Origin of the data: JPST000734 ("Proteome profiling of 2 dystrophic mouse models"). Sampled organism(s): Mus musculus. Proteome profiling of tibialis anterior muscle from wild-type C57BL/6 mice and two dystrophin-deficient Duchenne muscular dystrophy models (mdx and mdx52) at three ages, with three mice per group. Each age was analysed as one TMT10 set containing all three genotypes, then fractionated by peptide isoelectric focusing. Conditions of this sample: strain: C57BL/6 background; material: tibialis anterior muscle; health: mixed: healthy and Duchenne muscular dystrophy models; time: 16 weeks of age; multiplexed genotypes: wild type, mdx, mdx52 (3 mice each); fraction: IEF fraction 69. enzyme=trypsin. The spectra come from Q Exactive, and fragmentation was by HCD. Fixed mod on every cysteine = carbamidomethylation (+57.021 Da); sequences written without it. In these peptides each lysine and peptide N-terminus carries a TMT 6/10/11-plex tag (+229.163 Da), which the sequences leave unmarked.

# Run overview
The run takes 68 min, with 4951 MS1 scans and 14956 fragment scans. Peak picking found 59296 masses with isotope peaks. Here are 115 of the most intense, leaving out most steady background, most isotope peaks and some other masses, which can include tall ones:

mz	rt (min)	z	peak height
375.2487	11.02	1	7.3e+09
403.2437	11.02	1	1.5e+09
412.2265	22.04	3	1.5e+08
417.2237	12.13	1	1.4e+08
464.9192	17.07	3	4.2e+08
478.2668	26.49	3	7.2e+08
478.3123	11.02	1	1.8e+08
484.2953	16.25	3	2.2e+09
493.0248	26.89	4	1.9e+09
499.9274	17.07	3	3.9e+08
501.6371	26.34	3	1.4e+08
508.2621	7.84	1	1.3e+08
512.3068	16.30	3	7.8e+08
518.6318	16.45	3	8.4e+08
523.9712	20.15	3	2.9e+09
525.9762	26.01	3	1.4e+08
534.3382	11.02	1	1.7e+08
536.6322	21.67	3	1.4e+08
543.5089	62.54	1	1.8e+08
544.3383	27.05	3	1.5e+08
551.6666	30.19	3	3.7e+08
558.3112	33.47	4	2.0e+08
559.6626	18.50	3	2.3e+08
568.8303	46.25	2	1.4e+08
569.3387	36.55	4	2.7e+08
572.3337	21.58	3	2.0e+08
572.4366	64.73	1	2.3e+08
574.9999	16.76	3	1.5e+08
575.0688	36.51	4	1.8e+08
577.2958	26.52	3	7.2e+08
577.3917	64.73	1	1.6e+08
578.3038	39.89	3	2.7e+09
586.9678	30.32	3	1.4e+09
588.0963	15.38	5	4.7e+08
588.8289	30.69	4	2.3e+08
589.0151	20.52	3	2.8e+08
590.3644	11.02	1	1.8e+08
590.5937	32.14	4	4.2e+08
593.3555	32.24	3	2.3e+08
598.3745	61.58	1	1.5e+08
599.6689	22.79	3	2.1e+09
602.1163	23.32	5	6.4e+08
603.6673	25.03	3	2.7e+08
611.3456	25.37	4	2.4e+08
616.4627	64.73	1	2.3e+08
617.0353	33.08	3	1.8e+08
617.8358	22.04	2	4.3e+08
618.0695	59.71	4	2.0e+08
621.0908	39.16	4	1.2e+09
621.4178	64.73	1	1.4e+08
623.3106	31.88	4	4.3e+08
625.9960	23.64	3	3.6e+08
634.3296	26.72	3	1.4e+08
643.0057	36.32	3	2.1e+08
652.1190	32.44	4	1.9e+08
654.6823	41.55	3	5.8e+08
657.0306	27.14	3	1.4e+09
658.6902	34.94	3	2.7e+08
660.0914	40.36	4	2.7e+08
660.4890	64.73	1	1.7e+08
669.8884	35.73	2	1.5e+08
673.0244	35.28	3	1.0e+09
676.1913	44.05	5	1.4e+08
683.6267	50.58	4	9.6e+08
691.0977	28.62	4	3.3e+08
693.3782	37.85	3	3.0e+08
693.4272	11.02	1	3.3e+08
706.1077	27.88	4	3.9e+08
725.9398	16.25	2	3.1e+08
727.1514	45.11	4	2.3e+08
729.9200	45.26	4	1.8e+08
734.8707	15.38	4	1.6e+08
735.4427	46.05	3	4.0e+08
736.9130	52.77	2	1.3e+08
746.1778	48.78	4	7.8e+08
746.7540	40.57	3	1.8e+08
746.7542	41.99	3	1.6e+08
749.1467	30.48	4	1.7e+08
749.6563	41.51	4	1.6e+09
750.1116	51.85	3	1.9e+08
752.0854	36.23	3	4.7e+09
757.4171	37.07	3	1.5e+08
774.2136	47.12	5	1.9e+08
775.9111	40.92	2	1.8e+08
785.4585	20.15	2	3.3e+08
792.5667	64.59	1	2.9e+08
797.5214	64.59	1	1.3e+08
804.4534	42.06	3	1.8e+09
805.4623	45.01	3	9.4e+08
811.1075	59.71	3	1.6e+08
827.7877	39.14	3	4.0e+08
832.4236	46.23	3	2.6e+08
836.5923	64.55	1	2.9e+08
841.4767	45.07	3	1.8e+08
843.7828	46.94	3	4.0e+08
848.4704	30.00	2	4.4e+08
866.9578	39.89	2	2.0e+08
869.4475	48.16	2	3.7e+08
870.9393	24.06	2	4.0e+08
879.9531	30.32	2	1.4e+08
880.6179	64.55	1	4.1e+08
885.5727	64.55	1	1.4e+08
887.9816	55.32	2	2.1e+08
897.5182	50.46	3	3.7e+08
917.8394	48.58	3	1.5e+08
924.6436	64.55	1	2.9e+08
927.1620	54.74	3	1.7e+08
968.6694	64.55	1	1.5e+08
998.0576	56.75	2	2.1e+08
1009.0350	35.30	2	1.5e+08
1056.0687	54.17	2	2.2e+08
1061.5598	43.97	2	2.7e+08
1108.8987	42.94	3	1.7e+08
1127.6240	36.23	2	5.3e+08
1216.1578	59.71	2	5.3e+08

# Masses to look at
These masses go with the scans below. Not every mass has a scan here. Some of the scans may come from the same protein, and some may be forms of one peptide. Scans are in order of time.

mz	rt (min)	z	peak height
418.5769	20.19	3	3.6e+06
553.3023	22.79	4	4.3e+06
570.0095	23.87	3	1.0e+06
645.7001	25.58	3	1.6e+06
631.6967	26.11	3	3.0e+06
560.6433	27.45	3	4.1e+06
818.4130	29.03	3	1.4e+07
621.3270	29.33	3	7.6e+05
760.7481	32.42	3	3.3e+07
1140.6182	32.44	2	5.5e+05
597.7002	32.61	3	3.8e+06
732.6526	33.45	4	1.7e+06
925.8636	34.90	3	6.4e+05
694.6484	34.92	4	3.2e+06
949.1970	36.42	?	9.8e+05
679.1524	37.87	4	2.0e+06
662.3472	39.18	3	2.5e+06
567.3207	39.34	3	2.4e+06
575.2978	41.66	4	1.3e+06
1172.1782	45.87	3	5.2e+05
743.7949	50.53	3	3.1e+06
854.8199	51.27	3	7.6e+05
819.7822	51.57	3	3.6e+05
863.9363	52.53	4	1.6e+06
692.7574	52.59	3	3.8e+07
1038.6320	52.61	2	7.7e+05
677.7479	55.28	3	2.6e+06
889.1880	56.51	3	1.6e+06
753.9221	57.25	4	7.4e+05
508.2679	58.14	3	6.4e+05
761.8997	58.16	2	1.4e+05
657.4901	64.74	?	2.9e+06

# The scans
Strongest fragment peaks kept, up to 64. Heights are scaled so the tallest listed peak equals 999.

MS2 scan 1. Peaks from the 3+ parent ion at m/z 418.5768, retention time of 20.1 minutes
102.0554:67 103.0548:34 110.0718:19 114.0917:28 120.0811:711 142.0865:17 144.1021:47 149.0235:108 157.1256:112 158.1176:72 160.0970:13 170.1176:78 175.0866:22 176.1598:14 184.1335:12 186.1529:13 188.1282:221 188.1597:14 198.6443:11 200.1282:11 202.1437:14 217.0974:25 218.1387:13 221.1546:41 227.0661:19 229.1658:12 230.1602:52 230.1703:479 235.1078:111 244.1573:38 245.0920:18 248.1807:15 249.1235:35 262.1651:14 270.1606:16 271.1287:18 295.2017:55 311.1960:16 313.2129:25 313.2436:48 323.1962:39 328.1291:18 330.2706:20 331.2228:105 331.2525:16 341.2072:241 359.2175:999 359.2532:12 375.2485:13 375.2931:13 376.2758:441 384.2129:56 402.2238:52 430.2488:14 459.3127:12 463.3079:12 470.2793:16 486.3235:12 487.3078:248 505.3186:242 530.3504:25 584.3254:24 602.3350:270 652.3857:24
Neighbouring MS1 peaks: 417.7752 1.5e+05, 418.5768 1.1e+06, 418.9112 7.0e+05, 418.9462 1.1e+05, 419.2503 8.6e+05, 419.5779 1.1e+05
Call: no reliable match

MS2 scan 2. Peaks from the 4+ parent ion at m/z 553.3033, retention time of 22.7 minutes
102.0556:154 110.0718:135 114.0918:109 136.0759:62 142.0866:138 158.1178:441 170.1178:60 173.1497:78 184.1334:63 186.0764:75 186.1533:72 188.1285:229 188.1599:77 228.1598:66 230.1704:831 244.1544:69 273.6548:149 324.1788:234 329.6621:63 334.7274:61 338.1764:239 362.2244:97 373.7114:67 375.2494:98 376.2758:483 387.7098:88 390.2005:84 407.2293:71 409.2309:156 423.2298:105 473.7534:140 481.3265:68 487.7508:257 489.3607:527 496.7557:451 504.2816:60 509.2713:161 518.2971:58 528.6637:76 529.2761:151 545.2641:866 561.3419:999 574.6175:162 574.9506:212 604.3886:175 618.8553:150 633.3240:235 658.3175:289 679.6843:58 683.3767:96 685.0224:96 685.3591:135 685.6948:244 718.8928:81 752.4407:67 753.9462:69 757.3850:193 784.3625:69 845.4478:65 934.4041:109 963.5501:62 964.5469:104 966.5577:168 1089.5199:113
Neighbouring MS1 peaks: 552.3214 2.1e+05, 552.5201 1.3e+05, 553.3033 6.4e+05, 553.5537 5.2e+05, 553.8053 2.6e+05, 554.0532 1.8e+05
Call: CREVAEN[+0.9840]CKDIK
Match confidence: almost certain, 99%
Protein: Isocitrate dehydrogenase [NAD] subunit alpha, mitochondrial (Idh3a, Q9D6R2)
Peak identities: y1 (376.2758) | y2 (489.3607) | y3 (604.3886) | y4++ (481.3265) | y5++ (561.3419) | y6++ (618.8553) | y7++ (683.3767) | y8++ (718.8928) | b1 (390.2005) | b2++ (273.6548) | b3++ (338.1764) | b4++ (387.7098) | b5 (845.4478) | b5++ (423.2298) | b6++ (487.7508) | b7 (1089.5199) | b7++ (545.2641) | b10+++ (574.6175) | b2-NH3 (529.2761) | b3-NH3 (658.3175) | b3-NH3++ (329.6621) | b4-NH3 (757.3850) | internal-CK (518.2971) | internal-N[+0.9840]CK (633.3240) | E immonium (102.0556) | tag ion (230.1704) | b10+++ iso1 (574.9506)

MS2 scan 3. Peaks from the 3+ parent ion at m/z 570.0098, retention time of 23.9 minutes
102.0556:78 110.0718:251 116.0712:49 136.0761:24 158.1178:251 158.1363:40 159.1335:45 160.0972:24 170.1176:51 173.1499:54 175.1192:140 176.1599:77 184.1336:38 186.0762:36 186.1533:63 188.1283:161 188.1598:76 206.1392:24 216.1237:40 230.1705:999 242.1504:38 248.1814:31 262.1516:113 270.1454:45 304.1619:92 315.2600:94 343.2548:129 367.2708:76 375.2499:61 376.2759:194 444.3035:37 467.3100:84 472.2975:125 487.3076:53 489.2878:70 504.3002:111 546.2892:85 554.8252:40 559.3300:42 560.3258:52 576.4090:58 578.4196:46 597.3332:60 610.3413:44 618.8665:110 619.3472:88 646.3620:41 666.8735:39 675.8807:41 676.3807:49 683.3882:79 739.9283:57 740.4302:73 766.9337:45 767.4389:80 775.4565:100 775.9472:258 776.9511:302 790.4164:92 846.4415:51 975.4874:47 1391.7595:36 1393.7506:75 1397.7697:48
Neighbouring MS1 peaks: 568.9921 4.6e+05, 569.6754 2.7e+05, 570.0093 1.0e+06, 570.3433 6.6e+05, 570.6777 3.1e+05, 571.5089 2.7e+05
Call: LESSEAEKK
Match confidence: almost certain, 99%
Protein: Ankycorbin (Rai14, Q9EP71)
Peak identities: y1 (376.2759) | y2++ (367.2708) | y4++ (467.3100) | y7++ (618.8665) | y8++ (683.3882) | b1 (343.2548) | b2 (472.2975) | b3 (559.3300) | b4 (646.3620) | b6 (846.4415) | b7 (975.4874) | b8++ (666.8735) | a1 (315.2600) | a2 (444.3035) | E immonium (102.0556) | tag ion (230.1705)

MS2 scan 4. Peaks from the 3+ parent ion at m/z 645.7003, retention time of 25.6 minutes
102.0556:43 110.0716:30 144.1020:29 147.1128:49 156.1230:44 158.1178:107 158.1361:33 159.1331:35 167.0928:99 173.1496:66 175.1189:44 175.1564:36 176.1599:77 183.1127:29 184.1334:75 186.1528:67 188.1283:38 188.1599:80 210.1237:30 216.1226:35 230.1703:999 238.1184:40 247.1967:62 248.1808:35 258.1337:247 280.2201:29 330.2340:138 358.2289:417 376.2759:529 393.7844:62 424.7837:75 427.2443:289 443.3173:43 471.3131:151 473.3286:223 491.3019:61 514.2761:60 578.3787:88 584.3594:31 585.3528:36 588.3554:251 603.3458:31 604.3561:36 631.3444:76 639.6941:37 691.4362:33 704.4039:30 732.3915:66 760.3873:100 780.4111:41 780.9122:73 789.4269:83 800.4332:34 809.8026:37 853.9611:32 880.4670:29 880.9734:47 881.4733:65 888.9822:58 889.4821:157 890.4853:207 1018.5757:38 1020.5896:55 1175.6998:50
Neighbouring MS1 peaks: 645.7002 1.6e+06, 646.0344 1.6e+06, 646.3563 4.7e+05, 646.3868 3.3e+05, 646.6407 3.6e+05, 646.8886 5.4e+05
Call: QICEPTEKDK
Match confidence: almost certain, 99%
Protein: Myomesin 2 (Myom2, Q14BI5)
Peak identities: y1 (376.2759) | y2 (491.3019) | y3++ (424.7837) | y6 (1175.6998) | y6++ (588.3554) | y9++ (789.4269) | b1 (358.2289) | b2 (471.3131) | b3 (631.3444) | b4 (760.3873) | b9++ (780.4111) | a1 (330.2340) | a2 (443.3173) | a3 (603.3458) | a4 (732.3915) | prec-H2O+++ (639.6941) | internal-PTEKD (800.4332) | E immonium (102.0556) | tag ion (230.1703) | b9++ iso1 (780.9122)

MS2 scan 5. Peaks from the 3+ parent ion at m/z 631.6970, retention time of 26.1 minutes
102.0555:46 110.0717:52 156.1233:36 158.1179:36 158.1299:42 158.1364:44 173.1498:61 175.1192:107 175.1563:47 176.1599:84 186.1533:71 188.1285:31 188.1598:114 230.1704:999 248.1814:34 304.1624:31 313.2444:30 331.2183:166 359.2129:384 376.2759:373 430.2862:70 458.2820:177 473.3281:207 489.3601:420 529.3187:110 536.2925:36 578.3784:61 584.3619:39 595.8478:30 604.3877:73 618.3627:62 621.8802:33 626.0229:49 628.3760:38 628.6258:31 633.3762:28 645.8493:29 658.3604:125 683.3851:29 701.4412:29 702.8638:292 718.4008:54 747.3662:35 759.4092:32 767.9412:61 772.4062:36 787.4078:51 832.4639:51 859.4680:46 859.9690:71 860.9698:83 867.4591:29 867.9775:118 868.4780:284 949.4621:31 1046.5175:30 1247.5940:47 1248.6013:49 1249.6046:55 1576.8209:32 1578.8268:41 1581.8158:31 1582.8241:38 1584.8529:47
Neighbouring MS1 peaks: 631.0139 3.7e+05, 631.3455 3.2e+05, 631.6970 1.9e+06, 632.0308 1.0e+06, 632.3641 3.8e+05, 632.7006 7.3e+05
Against scan 2, the neutral mass is about 317.11 Da lighter. Shared peaks include scan 2's y1, y2 and y3. Shifted by that mass: that scan's b7 to 772.4062 (b5 here).
Call: EVAENCKDIK
Match confidence: almost certain, 99%
Protein: Isocitrate dehydrogenase [NAD] subunit alpha, mitochondrial (Idh3a, Q9D6R2)
Peak identities: y1 (376.2759) | y2 (489.3601) | y3 (604.3877) | y6++ (618.3627) | y8++ (718.4008) | y9++ (767.9412) | b1 (359.2129) | b2 (458.2820) | b3 (529.3187) | b4 (658.3604) | b5 (772.4062) | b8++ (702.8638) | b9++ (759.4092) | a1 (331.2183) | a2 (430.2862) | prec-NH3+++ (626.0229) | internal-NCKD (747.3662) | E immonium (102.0555) | tag ion (230.1704)

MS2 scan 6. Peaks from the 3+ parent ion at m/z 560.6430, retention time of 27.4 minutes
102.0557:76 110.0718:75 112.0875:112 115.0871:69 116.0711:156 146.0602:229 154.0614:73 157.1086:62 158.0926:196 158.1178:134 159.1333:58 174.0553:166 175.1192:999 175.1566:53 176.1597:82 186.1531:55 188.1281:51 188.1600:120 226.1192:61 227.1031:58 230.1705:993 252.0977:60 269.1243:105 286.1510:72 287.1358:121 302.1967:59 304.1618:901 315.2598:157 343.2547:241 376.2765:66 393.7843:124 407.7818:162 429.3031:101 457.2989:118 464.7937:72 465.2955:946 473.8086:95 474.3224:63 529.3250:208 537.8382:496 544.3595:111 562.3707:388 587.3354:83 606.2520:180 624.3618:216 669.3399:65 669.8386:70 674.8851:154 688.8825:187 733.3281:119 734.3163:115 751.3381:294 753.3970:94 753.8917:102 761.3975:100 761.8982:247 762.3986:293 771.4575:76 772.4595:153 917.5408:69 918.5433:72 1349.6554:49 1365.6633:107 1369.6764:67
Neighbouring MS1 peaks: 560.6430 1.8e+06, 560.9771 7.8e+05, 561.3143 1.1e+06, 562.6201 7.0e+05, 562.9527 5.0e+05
Call: LNKDQW[+3.9949]EER
Match confidence: highly likely, 90%
Protein: Moesin (Msn, P26041)
Peak identities: y1 (175.1192) | y2 (304.1618) | y5 (751.3381) | y8++ (669.3399) | b1 (343.2547) | b2 (457.2989) | b3++ (407.7818) | b4++ (465.2955) | b5++ (529.3250) | b6++ (624.3618) | b7++ (688.8825) | y1-H2O (157.1086) | y1-NH3 (158.0926) | y2-H2O (286.1510) | y2-NH3 (287.1358) | y4-NH3 (606.2520) | y5-H2O (733.3281) | y5-NH3 (734.3163) | a1 (315.2598) | a2 (429.3031) | internal-NKD (587.3354) | E immonium (102.0557) | R-NH3 immonium (112.0875) | tag ion (230.1705) | y8++ iso1 (669.8386)

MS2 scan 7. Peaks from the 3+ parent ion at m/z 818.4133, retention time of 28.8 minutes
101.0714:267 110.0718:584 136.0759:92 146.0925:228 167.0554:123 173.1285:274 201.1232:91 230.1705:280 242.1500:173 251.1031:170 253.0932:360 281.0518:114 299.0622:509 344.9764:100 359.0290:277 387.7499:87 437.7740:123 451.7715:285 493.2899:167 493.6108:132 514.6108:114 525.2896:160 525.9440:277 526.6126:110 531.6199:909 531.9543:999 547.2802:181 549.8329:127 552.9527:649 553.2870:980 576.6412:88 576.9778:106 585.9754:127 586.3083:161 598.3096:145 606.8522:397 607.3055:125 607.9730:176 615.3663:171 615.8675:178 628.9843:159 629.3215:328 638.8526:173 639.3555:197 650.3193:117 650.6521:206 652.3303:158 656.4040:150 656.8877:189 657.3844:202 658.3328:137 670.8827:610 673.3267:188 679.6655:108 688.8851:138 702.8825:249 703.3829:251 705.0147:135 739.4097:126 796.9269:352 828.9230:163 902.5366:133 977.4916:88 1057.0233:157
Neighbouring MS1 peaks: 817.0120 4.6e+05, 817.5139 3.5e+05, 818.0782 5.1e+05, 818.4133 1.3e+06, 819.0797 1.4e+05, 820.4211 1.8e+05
Call: no reliable match

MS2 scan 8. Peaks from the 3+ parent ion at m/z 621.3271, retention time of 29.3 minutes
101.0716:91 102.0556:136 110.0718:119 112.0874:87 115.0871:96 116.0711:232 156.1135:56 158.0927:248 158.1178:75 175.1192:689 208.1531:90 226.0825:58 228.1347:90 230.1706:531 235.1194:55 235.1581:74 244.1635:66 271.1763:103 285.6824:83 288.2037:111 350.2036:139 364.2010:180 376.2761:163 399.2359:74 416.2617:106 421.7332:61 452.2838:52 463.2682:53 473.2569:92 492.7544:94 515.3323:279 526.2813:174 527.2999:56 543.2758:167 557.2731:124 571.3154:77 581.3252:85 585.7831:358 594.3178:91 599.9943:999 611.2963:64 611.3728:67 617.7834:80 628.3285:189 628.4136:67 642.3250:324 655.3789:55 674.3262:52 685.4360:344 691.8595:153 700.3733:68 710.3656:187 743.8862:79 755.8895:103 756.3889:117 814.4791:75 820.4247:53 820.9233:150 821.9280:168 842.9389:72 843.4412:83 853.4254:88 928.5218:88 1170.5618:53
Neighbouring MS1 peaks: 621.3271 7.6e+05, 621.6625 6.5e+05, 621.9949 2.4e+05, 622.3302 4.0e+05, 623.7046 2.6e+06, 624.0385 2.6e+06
Call: M[+15.9949]REEE[+14.0157]NEGIVQLR
Match confidence: less likely, 30%
Lower-ranked matches: M[+15.9949]RE[+14.0157]EENEGIVQLR [less likely, 30%]; M[+15.9949]REE[+14.0157]ENEGIVQLR [less likely, 30%]; anything else [less likely, 10%]
Too few site-determining ions to place the modification firmly.
Protein: Cullin-5 (Cul5, Q9D5V5)
Peak identities, taking the likeliest candidate: y1 (175.1192) | y2 (288.2037) | y3 (416.2617) | y4 (515.3323) | y5 (628.4136) | y6 (685.4360) | y7 (814.4791) | y8 (928.5218) | b8++ (617.7834) | b9++ (674.3262) | y1-NH3 (158.0927) | y2-NH3 (271.1763) | y3-NH3 (399.2359) | b8-CH4SO (1170.5618) | prec-CH4SO+++ (599.9943) | Q immonium (101.0716) | E immonium (102.0556) | R-NH3 immonium (112.0874) | tag ion (230.1706)

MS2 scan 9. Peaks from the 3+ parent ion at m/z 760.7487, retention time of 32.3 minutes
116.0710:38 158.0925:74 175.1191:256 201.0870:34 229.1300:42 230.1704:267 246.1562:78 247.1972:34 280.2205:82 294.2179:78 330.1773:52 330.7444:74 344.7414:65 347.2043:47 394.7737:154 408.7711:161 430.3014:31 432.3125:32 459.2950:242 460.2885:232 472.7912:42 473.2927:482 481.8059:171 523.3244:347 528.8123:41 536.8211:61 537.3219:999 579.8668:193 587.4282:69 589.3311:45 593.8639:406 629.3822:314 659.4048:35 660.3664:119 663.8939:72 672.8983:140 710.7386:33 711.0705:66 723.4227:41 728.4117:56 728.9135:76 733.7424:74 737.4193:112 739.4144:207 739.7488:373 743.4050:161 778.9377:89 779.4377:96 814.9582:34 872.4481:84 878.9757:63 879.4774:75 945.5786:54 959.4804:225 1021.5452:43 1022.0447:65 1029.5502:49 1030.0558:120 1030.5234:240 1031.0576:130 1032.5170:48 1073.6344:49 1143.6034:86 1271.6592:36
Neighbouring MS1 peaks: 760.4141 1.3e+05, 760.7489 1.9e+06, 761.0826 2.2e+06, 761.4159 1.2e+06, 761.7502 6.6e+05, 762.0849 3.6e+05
Call: KTQEQLASEM[+15.9949]AELTAR
Match confidence: almost certain, 99%
Protein: Moesin (Msn, P26041)
Peak identities: y1 (175.1191) | y2 (246.1562) | y3 (347.2043) | y4 (460.2885) | y5 (589.3311) | y6 (660.3664) | b1 (587.4282) | b1++ (294.2179) | b2++ (344.7414) | b3++ (408.7711) | b4 (945.5786) | b4++ (473.2927) | b5 (1073.6344) | b5++ (537.3219) | b6++ (593.8639) | b7++ (629.3822) | b8++ (672.8983) | b9++ (737.4193) | y1-NH3 (158.0925) | y2-NH3 (229.1300) | y3-NH3 (330.1773) | y7-CH4SO (743.4050) | y8-CH4SO (872.4481) | y9-CH4SO (959.4804) | y10-CH4SO (1030.5234) | y11-CH4SO (1143.6034) | y12-CH4SO (1271.6592) | b5-NH3++ (528.8123) | b8-H2O++ (663.8939) | b9-H2O++ (728.4117) | b9-NH3++ (728.9135) | prec-CH4SO+++ (739.4144) | internal-AE (201.0870) | tag ion (230.1704) | prec-CH4SO+++ iso1 (739.7488)

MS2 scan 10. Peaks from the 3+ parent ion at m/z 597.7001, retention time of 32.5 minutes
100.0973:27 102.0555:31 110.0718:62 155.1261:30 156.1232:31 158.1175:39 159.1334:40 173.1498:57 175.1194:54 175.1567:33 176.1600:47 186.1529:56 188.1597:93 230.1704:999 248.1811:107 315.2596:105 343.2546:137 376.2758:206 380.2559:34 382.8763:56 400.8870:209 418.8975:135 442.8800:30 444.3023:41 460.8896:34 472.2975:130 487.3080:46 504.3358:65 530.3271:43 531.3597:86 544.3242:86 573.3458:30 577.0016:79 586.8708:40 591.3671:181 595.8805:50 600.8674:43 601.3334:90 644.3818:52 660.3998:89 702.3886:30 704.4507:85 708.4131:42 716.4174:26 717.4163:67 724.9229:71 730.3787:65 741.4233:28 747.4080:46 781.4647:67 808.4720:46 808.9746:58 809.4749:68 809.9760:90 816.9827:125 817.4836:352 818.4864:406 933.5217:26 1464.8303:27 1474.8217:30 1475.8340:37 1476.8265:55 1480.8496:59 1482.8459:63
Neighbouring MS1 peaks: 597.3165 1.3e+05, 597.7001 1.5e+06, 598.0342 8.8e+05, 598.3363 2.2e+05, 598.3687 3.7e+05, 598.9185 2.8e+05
Call: LEEEKLSQK
Match confidence: almost certain, 99%
Protein: Coatomer subunit beta (Copb1, Q9JIF7)
Peak identities: y1 (376.2758) | y2 (504.3358) | y3 (591.3671) | y4 (704.4507) | y5++ (531.3597) | y6++ (595.8805) | y7++ (660.3998) | y8++ (724.9229) | b1 (343.2546) | b2 (472.2975) | b4 (730.3787) | b5++ (544.3242) | b6++ (600.8674) | b7++ (644.3818) | b8++ (708.4131) | y2-NH3 (487.3080) | y6-H2O++ (586.8708) | a1 (315.2596) | a2 (444.3023) | a3 (573.3458) | a4 (702.3886) | E immonium (102.0555) | tag ion (230.1704)

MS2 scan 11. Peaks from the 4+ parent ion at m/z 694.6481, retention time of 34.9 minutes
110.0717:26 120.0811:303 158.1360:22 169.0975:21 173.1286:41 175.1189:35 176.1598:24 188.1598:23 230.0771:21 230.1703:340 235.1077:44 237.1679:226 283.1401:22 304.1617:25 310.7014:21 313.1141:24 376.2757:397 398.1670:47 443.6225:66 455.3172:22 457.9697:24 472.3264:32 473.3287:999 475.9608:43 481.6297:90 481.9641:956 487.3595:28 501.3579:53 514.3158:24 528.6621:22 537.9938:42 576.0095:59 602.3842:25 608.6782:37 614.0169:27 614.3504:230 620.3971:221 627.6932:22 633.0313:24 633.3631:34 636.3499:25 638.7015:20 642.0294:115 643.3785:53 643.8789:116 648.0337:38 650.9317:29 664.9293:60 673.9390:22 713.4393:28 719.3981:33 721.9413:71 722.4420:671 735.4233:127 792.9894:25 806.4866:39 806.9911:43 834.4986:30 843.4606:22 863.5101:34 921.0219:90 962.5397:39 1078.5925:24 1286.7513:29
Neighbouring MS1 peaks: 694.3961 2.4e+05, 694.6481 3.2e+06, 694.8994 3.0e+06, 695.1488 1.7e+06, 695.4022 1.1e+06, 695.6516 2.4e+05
Call: GKKPTEDPANDTVDFPK
Match confidence: almost certain, 99%
Protein: Catenin delta-1 (Ctnnd1, P30999)
Peak identities: y1 (376.2757) | y2 (473.3287) | y2++ (237.1679) | y3 (620.3971) | y3++ (310.7014) | y4 (735.4233) | y5 (834.4986) | b3++ (501.3579) | b6++ (664.9293) | b6+++ (443.6225) | b7++ (722.4420) | b7+++ (481.9641) | b8+++ (514.3158) | b9++ (806.4866) | b9+++ (537.9938) | b10++ (863.5101) | b10+++ (576.0095) | b11++ (921.0219) | b11+++ (614.3504) | b12+++ (648.0337) | b14++ (1078.5925) | b14+++ (719.3981) | y2-H2O (455.3172) | y3-H2O (602.3842) | b7-H2O++ (713.4393) | b12-H2O++ (962.5397) | internal-PA (169.0975) | internal-ND (230.0771) | internal-PAN (283.1401) | internal-DPAN (398.1670) | F immonium (120.0811) | tag ion (230.1703) | b9++ iso1 (806.9911)

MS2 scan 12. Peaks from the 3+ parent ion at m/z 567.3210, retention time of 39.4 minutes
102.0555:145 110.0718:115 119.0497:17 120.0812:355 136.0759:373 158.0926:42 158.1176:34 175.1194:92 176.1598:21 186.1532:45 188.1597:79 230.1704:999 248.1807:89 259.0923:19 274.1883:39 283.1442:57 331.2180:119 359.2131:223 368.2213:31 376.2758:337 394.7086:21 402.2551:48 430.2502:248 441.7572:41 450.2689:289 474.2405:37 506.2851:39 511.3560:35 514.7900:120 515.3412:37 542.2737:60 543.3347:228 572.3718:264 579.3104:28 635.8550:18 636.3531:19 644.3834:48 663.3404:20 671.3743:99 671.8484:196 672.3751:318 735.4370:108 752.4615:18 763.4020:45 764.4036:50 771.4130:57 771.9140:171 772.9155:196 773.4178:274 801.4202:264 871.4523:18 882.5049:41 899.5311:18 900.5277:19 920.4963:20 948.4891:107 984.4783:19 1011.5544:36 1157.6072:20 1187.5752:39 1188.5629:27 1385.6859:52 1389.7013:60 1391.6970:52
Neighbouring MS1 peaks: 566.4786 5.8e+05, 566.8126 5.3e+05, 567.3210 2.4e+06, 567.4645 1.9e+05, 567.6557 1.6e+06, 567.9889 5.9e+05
Call: EALEEFYGRK
Match confidence: almost certain, 99%
Protein: Diphthine methyl ester synthase (Dph5, Q9CWQ0)
Peak identities: y1 (376.2758) | y4 (752.4615) | y5 (899.5311) | y5++ (450.2689) | y6++ (514.7900) | y7 (1157.6072) | y7++ (579.3104) | y8++ (635.8550) | y9++ (671.3743) | b1 (359.2131) | b2 (430.2502) | b3 (543.3347) | b4 (672.3751) | b5 (801.4202) | b6 (948.4891) | y3-NH3 (572.3718) | y4-NH3 (735.4370) | y4-NH3++ (368.2213) | y5-NH3 (882.5049) | y5-NH3++ (441.7572) | y6-NH3 (1011.5544) | a1 (331.2180) | a2 (402.2551) | a3 (515.3412) | a4 (644.3834) | a6 (920.4963) | internal-EE (259.0923) | E immonium (102.0555) | F immonium (120.0812) | Y immonium (136.0759) | tag ion (230.1704) | y8++ iso1 (636.3531) | y5 iso1 (900.5277)

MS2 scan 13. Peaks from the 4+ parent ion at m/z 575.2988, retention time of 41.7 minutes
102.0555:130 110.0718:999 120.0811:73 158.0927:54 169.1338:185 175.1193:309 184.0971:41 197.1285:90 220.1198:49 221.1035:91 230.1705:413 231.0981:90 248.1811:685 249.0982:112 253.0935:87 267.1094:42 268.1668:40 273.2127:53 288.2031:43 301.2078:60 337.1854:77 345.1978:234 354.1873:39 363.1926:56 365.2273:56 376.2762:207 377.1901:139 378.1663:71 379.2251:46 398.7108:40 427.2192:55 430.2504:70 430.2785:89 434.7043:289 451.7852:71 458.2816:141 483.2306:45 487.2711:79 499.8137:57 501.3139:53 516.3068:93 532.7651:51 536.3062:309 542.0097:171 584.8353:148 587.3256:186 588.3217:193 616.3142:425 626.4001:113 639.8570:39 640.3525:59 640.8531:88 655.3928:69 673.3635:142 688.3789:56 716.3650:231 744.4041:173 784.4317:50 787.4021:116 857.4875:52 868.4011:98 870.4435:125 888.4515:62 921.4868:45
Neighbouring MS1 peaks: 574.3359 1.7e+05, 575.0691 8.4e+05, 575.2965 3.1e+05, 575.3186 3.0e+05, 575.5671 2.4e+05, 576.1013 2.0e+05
Call: AEGEHDPVTEFIAHCK
Match confidence: almost certain, 99%
Protein: Negative elongation factor D (Nelfcd, Q922L6)
Peak identities: y1 (376.2762) | y2 (536.3062) | y3 (673.3635) | y3++ (337.1854) | y4 (744.4041) | y5 (857.4875) | b1 (301.2078) | b2 (430.2504) | b3 (487.2711) | b4 (616.3142) | b5++ (377.1901) | b6 (868.4011) | b6++ (434.7043) | b7++ (483.2306) | b8++ (532.7651) | a1 (273.2127) | a4 (588.3217) | internal-TEF (378.1663) | internal-PVTE (427.2192) | E immonium (102.0555) | H immonium (110.0718) | F immonium (120.0811) | tag ion (230.1705)

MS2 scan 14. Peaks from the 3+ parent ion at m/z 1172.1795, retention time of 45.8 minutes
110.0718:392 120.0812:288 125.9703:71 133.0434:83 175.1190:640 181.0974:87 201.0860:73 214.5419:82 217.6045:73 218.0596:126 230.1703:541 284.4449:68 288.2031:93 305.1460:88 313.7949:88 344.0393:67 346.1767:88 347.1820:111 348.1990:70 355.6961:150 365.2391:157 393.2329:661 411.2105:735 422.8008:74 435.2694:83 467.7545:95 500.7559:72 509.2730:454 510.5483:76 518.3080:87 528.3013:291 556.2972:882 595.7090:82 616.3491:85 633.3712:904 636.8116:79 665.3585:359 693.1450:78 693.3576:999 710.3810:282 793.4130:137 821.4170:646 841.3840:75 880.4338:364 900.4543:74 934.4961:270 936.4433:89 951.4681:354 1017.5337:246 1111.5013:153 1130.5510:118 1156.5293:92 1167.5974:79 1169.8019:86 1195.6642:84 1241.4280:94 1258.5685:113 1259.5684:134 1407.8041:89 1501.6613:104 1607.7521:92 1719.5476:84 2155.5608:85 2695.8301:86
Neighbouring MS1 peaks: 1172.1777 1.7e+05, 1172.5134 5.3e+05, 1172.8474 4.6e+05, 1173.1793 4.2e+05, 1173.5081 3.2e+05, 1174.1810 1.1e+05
Call: YYHQLTEGCGNEACTNEFCASCPTFLR
Match confidence: almost certain, 99%
Protein: Ubiquitin-protein ligase E3A (Ube3a, O08759)
Peak identities: y1 (175.1190) | y2 (288.2031) | y3 (435.2694) | y5 (633.3712) | y6 (793.4130) | y7 (880.4338) | y8 (951.4681) | y9 (1111.5013) | y10 (1258.5685) | y12 (1501.6613) | b1 (393.2329) | b2 (556.2972) | b3 (693.3576) | b3++ (347.1820) | b4 (821.4170) | b4++ (411.2105) | b5 (934.4961) | b5++ (467.7545) | b12++ (841.3840) | y4-H2O (518.3080) | y5-NH3 (616.3491) | b6-H2O (1017.5337) | b6-H2O++ (509.2730) | a1 (365.2391) | a2 (528.3013) | a3 (665.3585) | internal-EA (201.0860) | internal-GC (218.0596) | internal-PTF (346.1767) | H immonium (110.0718) | F immonium (120.0812) | C(cam) immonium (133.0434) | tag ion (230.1703) | y10 iso1 (1259.5684)

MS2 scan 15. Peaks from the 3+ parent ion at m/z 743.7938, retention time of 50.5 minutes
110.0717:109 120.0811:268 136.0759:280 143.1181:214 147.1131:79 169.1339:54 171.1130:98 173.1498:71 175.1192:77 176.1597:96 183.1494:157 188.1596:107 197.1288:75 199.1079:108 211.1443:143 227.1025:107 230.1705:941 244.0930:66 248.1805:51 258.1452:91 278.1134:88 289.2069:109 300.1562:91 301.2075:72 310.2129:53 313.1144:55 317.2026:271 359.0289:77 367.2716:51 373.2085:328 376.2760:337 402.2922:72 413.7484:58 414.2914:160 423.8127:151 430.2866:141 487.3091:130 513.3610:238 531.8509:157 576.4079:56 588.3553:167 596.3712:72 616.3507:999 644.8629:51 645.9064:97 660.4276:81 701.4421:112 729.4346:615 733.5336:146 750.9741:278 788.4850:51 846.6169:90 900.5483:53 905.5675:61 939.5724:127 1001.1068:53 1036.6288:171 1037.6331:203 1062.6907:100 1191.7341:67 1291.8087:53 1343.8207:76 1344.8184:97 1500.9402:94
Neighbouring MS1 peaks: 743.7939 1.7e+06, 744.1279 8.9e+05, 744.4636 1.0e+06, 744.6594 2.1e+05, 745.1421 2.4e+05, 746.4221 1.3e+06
Call: SLGEIPIVESEIKK
Match confidence: almost certain, 99%
Protein: Coatomer subunit beta (Copb1, Q9JIF7)
Peak identities: y1 (376.2760) | y2 (733.5336) | y2++ (367.2716) | y3 (846.6169) | y3++ (423.8127) | y5 (1062.6907) | y5++ (531.8509) | y6 (1191.7341) | y6++ (596.3712) | y7++ (645.9064) | y9 (1500.9402) | y9++ (750.9741) | y12++ (900.5483) | b1 (317.2026) | b2 (430.2866) | b3 (487.3091) | b4 (616.3507) | b5 (729.4346) | b7 (939.5724) | a1 (289.2069) | a2 (402.2922) | a4 (588.3553) | a5 (701.4421) | internal-LG-CO (143.1181) | internal-LG (171.1130) | internal-IP-CO (183.1494) | internal-IP (211.1443) | internal-LGE (300.1562) | internal-PIV (310.2129) | tag ion (230.1705)

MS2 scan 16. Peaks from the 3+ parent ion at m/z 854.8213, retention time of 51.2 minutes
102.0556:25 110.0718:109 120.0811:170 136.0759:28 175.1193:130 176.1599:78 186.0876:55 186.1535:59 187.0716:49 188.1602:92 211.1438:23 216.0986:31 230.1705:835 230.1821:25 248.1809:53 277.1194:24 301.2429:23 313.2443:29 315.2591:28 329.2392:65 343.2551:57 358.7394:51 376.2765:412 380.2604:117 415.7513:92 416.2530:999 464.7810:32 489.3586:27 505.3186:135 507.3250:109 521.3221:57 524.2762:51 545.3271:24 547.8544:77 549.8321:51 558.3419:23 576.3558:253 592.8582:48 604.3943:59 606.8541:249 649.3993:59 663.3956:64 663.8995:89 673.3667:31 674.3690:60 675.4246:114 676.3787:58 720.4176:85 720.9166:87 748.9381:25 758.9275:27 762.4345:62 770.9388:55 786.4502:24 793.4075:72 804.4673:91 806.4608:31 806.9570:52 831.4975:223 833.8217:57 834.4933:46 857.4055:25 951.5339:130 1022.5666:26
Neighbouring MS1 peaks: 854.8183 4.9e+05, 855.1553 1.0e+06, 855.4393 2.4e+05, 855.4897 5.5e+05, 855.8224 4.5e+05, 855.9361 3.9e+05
Call: no reliable match

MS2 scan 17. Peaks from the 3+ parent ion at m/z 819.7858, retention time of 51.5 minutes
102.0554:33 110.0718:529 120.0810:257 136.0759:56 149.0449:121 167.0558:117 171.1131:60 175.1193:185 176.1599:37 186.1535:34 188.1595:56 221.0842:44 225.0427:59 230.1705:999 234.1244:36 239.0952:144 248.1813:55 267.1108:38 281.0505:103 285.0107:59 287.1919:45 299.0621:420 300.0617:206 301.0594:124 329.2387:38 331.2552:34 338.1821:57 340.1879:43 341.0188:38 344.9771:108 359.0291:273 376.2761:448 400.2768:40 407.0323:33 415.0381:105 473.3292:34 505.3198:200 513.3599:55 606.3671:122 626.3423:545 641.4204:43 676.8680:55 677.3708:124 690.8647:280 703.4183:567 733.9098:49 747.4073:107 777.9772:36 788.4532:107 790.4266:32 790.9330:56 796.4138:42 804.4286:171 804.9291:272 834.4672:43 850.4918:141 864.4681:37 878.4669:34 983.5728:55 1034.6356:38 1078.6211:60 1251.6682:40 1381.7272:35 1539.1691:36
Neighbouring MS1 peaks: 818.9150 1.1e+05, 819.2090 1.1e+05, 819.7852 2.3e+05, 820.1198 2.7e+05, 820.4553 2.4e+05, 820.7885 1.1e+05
Call: GFKFDTD[-18.0106]ELNFPTEK
Match confidence: about even, 45%
Lower-ranked matches: GFKFD[-18.0106]TDELNFPTEK [about even, 40%]; GFKFDT[-18.0106]DELNFPTEK [less likely, 5%]
Too few site-determining ions to place the modification firmly.
Protein: Sodium/potassium-transporting ATPase subunit alpha-2 (Atp1a2, Q6PIE5)
Peak identities, taking the likeliest candidate: y1 (376.2761) | y2 (505.3198) | y3 (606.3671) | y4 (703.4183) | y5 (850.4918) | b1 (287.1919) | b7 (1251.6682) | b7++ (626.3423) | b8++ (690.8647) | b9++ (747.4073) | b10++ (804.4286) | E immonium (102.0554) | F immonium (120.0810) | tag ion (230.1705) | b10++ iso1 (804.9291)

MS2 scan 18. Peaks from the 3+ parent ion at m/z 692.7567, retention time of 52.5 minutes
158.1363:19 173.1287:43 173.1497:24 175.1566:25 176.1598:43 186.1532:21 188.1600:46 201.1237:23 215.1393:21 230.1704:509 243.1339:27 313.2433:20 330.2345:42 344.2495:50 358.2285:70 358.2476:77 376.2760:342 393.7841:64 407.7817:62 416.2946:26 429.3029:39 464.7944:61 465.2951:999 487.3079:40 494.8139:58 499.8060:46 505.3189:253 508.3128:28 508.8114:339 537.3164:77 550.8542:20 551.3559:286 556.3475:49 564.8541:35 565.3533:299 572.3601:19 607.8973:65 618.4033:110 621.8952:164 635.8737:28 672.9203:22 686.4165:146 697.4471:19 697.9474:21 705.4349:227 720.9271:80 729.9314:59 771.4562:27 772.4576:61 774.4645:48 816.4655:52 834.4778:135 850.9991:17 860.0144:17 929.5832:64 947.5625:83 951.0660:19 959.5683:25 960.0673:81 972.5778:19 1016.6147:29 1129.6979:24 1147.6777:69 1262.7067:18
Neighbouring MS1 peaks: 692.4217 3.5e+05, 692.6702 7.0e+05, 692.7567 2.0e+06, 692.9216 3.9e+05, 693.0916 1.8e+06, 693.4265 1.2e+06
Call: QKVDSLLESLEK
Match confidence: almost certain, 99%
Protein: Heterogeneous nuclear ribonucleoproteins C1/C2 (Hnrnpc, Q9Z204)
Peak identities: y1 (376.2760) | y2 (505.3189) | y3 (618.4033) | y4 (705.4349) | y5 (834.4778) | y6 (947.5625) | y8 (1147.6777) | y9 (1262.7067) | y11++ (860.0144) | b1 (358.2285) | b2++ (358.2476) | b3++ (407.7817) | b4 (929.5832) | b4++ (465.2951) | b5 (1016.6147) | b5++ (508.8114) | b6 (1129.6979) | b6++ (565.3533) | b7++ (621.8952) | b8++ (686.4165) | b9++ (729.9314) | b11++ (850.9991) | y2-H2O (487.3079) | y5-H2O (816.4655) | b5-H2O++ (499.8060) | b6-H2O++ (556.3475) | b9-H2O++ (720.9271) | a1 (330.2345) | internal-SL-CO (173.1287) | internal-SL (201.1237) | internal-LE-CO (215.1393) | internal-LE (243.1339) | internal-KVD (572.3601) | tag ion (230.1704)

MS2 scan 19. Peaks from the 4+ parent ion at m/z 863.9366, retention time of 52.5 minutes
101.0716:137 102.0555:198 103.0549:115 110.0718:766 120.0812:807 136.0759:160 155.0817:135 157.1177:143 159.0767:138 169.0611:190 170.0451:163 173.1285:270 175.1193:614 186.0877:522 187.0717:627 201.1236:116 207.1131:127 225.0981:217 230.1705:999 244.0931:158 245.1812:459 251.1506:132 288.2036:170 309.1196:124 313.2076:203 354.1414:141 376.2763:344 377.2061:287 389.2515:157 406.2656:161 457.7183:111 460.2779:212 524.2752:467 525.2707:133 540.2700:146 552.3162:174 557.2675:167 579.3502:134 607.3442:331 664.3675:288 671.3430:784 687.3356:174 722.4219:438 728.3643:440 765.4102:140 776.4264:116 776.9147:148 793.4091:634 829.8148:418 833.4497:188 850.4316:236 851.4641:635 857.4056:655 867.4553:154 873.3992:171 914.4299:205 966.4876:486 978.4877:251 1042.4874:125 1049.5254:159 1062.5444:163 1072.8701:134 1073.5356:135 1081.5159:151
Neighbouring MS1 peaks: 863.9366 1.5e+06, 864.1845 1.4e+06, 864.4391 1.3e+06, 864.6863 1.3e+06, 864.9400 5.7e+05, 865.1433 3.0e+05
Call: M[+31.9898]FFGEGQASLSFSHLNKDDEGLYTLR
Match confidence: highly likely, 90%
Protein: Myomesin 2 (Myom2, Q14BI5)
Peak identities: y1 (175.1193) | y2 (288.2036) | y3 (389.2515) | y4 (552.3162) | y6 (722.4219) | y7 (851.4641) | y8 (966.4876) | y9 (1081.5159) | y11++ (776.9147) | y12++ (833.4497) | y16++ (1062.5444) | b2 (540.2700) | b3 (687.3356) | b5 (873.3992) | internal-GEG (244.0931) | Q immonium (101.0716) | E immonium (102.0555) | H immonium (110.0718) | F immonium (120.0812) | Y immonium (136.0759) | tag ion (230.1705)

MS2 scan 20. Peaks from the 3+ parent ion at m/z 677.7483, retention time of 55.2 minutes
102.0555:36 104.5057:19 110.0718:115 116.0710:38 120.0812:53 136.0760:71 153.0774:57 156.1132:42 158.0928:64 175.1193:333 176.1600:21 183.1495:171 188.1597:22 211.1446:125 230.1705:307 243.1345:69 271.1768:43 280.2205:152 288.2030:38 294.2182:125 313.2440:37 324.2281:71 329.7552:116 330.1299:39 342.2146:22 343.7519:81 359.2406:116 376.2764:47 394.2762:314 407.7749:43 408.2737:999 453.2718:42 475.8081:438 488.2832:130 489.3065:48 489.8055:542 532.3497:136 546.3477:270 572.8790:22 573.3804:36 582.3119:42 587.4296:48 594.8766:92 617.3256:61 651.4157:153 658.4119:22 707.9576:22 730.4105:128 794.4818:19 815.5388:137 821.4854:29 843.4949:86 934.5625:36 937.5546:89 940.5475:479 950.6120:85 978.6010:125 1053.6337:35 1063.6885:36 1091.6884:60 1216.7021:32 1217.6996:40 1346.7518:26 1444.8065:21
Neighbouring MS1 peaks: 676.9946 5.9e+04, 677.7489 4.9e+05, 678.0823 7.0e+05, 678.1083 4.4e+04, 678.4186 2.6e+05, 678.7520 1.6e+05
Call: KVEYIPLLEEALR
Match confidence: almost certain, 99%
Protein: Acyl-CoA synthetase short-chain family member 3, mitochondrial (Acss3, Q14DH7)
Peak identities: y1 (175.1193) | y2 (288.2030) | y3 (359.2406) | y4 (488.2832) | y5 (617.3256) | y6 (730.4105) | y7 (843.4949) | y8 (940.5475) | y9 (1053.6337) | y10 (1216.7021) | y12 (1444.8065) | b1 (587.4296) | b1++ (294.2182) | b2++ (343.7519) | b3 (815.5388) | b3++ (408.2737) | b4 (978.6010) | b4++ (489.8055) | b5 (1091.6884) | b5++ (546.3477) | b6++ (594.8766) | b7++ (651.4157) | b8++ (707.9576) | y1-NH3 (158.0928) | y2-NH3 (271.1768) | y3-NH3 (342.2146) | a4 (950.6120) | a5 (1063.6885) | internal-IP-CO (183.1495) | internal-IP (211.1446) | internal-LE (243.1345) | internal-IPL (324.2281) | internal-EEA (330.1299) | internal-PLLE (453.2718) | internal-PLLEE (582.3119) | E immonium (102.0555) | Y immonium (136.0760) | tag ion (230.1705) | y10 iso1 (1217.6996)

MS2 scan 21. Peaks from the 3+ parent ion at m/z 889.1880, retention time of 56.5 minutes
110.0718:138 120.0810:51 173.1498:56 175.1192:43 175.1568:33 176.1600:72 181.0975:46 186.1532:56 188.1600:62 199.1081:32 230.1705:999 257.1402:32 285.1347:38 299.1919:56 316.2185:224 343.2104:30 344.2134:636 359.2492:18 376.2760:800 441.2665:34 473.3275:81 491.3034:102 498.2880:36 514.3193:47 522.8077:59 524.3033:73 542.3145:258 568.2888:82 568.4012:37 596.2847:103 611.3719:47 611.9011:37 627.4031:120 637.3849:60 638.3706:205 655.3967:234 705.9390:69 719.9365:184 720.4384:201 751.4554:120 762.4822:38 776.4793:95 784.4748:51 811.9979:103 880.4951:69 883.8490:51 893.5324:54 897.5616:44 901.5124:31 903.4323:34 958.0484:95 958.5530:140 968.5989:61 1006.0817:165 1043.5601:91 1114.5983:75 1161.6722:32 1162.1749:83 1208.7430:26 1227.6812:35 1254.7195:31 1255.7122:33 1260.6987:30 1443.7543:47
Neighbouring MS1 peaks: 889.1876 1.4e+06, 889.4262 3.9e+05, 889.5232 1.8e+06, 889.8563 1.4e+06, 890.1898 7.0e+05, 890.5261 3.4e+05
Call: NPTIPLKSELAYEIFDK
Match confidence: almost certain, 99%
Protein: Myomesin 2 (Myom2, Q14BI5)
Peak identities: y1 (376.2760) | y2 (491.3034) | y3 (638.3706) | y4 (751.4554) | y5 (880.4951) | y6 (1043.5601) | y7 (1114.5983) | y8 (1227.6812) | y10 (1443.7543) | y13++ (1006.0817) | y16++ (1161.6722) | b1 (344.2134) | b2 (441.2665) | b3 (542.3145) | b4 (655.3967) | b7++ (611.9011) | b9++ (719.9365) | b10++ (776.4793) | b11++ (811.9979) | b12++ (893.5324) | b13++ (958.0484) | y1-NH3 (359.2492) | b3-H2O (524.3033) | b4-H2O (637.3849) | a1 (316.2185) | a3 (514.3193) | a4 (627.4031) | internal-PT-H2O (181.0975) | internal-PT (199.1081) | internal-PLK (568.4012) | internal-PLKSE (784.4748) | internal-PLKSEL (897.5616) | F immonium (120.0810) | tag ion (230.1705) | b9++ iso1 (720.4384) | b13++ iso1 (958.5530) | y16++ iso1 (1162.1749)

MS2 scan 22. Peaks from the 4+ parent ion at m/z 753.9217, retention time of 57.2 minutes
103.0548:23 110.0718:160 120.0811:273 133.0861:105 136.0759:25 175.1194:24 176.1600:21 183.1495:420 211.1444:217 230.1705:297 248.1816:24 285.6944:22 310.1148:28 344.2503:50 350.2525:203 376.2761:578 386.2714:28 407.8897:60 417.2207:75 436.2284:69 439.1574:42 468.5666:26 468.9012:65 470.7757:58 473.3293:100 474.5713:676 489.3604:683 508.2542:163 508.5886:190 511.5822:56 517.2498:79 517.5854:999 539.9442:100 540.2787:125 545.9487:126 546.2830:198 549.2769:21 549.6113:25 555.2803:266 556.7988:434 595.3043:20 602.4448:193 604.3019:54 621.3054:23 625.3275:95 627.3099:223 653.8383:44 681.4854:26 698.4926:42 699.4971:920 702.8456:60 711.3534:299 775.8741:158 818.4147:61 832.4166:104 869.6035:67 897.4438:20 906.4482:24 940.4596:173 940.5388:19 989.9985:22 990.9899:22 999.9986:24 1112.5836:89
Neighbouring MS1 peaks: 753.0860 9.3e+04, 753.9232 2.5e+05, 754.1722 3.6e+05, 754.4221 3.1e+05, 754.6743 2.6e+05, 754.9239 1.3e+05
Call: RPQTVEGDHGDEIFSVFGIPLLK
Match confidence: almost certain, 99%
Protein: Carboxylic ester hydrolase (Ces1b, D3Z5G7)
Peak identities: y1 (376.2761) | y2 (489.3604) | y3 (602.4448) | y4 (699.4971) | y4++ (350.2525) | y6 (869.6035) | b1 (386.2714) | b6 (940.5388) | b6++ (470.7757) | b8 (1112.5836) | b8++ (556.7988) | b9++ (625.3275) | b9+++ (417.2207) | b10++ (653.8383) | b10+++ (436.2284) | b11++ (711.3534) | b11+++ (474.5713) | b12++ (775.8741) | b12+++ (517.5854) | b13++ (832.4166) | b13+++ (555.2803) | b14+++ (604.3019) | y4-H2O (681.4854) | b11-NH3++ (702.8456) | b14-NH3++ (897.4438) | b15-H2O++ (940.4596) | b16-H2O++ (989.9985) | internal-IP-CO (183.1495) | internal-IP (211.1444) | internal-GDH (310.1148) | internal-EGDH (439.1574) | H immonium (110.0718) | F immonium (120.0811) | tag ion (230.1705)

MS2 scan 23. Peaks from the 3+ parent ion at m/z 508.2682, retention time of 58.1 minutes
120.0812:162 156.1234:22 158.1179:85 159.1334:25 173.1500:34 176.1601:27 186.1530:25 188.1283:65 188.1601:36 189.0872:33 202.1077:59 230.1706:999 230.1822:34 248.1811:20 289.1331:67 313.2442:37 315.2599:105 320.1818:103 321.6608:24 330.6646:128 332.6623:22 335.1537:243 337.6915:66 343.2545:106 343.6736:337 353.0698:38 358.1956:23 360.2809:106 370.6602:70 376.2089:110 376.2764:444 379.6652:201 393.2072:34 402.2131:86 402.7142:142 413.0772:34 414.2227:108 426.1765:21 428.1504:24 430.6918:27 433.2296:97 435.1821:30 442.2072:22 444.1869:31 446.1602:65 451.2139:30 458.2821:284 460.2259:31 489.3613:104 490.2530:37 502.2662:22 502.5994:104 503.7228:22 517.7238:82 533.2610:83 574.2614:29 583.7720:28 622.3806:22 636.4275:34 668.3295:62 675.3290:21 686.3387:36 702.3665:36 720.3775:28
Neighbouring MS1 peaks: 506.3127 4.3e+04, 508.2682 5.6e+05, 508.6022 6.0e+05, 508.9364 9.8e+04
Call: IDFDEFLK plus a calcium ion in place of two protons (+37.947 Da), site not determined
Match confidence: highly likely, 90%
Protein: Troponin C, skeletal muscle (Tnnc2, P20801)
Peak identities: y1 (376.2764) | y2 (489.3613) | y3 (636.4275) | y4++ (402.2131) | y6++ (533.2610) | b1 (343.2545) | b2 (458.2821) | b4 (720.3775) | y4-H2O++ (393.2072) | y5-NH3++ (451.2139) | b4-H2O (702.3665) | a1 (315.2599) | prec-H2O+++ (502.2662) | internal-E[+37.9469]FL (428.1504) | F immonium (120.0812) | tag ion (230.1706)

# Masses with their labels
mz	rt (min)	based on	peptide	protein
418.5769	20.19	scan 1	unknown	-
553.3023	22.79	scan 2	CREVAEN[+0.9840]CKDIK	Idh3a
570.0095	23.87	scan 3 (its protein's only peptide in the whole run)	LESSEAEKK	Rai14 (rests on one peptide)
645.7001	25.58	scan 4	QICEPTEKDK	Myom2
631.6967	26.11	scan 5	EVAENCKDIK	Idh3a
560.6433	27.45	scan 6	LNKDQW[+3.9949]EER	Msn
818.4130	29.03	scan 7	unknown	-
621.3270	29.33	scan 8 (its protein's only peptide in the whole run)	M[+15.9949]REEE[+14.0157]NEGIVQLR (site uncertain)	Cul5 (rests on one peptide)
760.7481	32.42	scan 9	KTQEQLASEM[+15.9949]AELTAR	Msn
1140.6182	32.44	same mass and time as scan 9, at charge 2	KTQEQLASEM[+15.9949]AELTAR	Msn
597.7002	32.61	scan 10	LEEEKLSQK	Copb1
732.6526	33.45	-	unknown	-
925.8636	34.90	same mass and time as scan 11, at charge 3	GKKPTEDPANDTVDFPK	Ctnnd1
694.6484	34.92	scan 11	GKKPTEDPANDTVDFPK	Ctnnd1
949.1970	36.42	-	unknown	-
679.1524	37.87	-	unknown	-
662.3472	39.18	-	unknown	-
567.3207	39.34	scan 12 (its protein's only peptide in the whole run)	EALEEFYGRK	Dph5 (rests on one peptide)
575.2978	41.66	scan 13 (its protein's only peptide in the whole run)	AEGEHDPVTEFIAHCK	Nelfcd (rests on one peptide)
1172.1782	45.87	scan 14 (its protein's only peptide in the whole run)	YYHQLTEGCGNEACTNEFCASCPTFLR	Ube3a (rests on one peptide)
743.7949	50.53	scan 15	SLGEIPIVESEIKK	Copb1
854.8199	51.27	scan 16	unknown	-
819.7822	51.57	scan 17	GFKFDTD[-18.0106]ELNFPTEK (site uncertain)	Atp1a2
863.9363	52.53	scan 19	M[+31.9898]FFGEGQASLSFSHLNKDDEGLYTLR	Myom2
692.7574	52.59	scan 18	QKVDSLLESLEK	Hnrnpc
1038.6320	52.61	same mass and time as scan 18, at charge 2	QKVDSLLESLEK	Hnrnpc
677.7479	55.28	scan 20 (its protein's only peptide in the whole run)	KVEYIPLLEEALR	Acss3 (rests on one peptide)
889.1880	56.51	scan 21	NPTIPLKSELAYEIFDK	Myom2
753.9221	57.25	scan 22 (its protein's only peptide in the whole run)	RPQTVEGDHGDEIFSVFGIPLLK	Ces1b (rests on one peptide)
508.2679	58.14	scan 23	IDFDEFLK with a calcium ion in place of two protons (+37.947 Da) (unlocalised)	Tnnc2
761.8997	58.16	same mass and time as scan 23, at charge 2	IDFDEFLK and a calcium ion in place of two protons (+37.947 Da), position not fixed by the fragments	Tnnc2
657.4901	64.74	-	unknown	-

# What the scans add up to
- Scans 2 and 5: 2 peptides of Isocitrate dehydrogenase [NAD] subunit alpha, mitochondrial (Idh3a, Q9D6R2). These scans cover residues 215-226 of its 366 residues.
- Scans 4, 19 and 21: 3 peptides of Myomesin 2 (Myom2, Q14BI5). These scans cover residues 331-356, 1013-1029 and 1289-1298 of its 1463 residues.
- Scans 6 and 9: 2 peptides of Moesin (Msn, P26041). These scans cover residues 163-171 and 412-427 of its 577 residues.
- Scans 10 and 15: 2 peptides of Coatomer subunit beta (Copb1, Q9JIF7). These scans cover residues 482-495 and 647-655 of its 953 residues.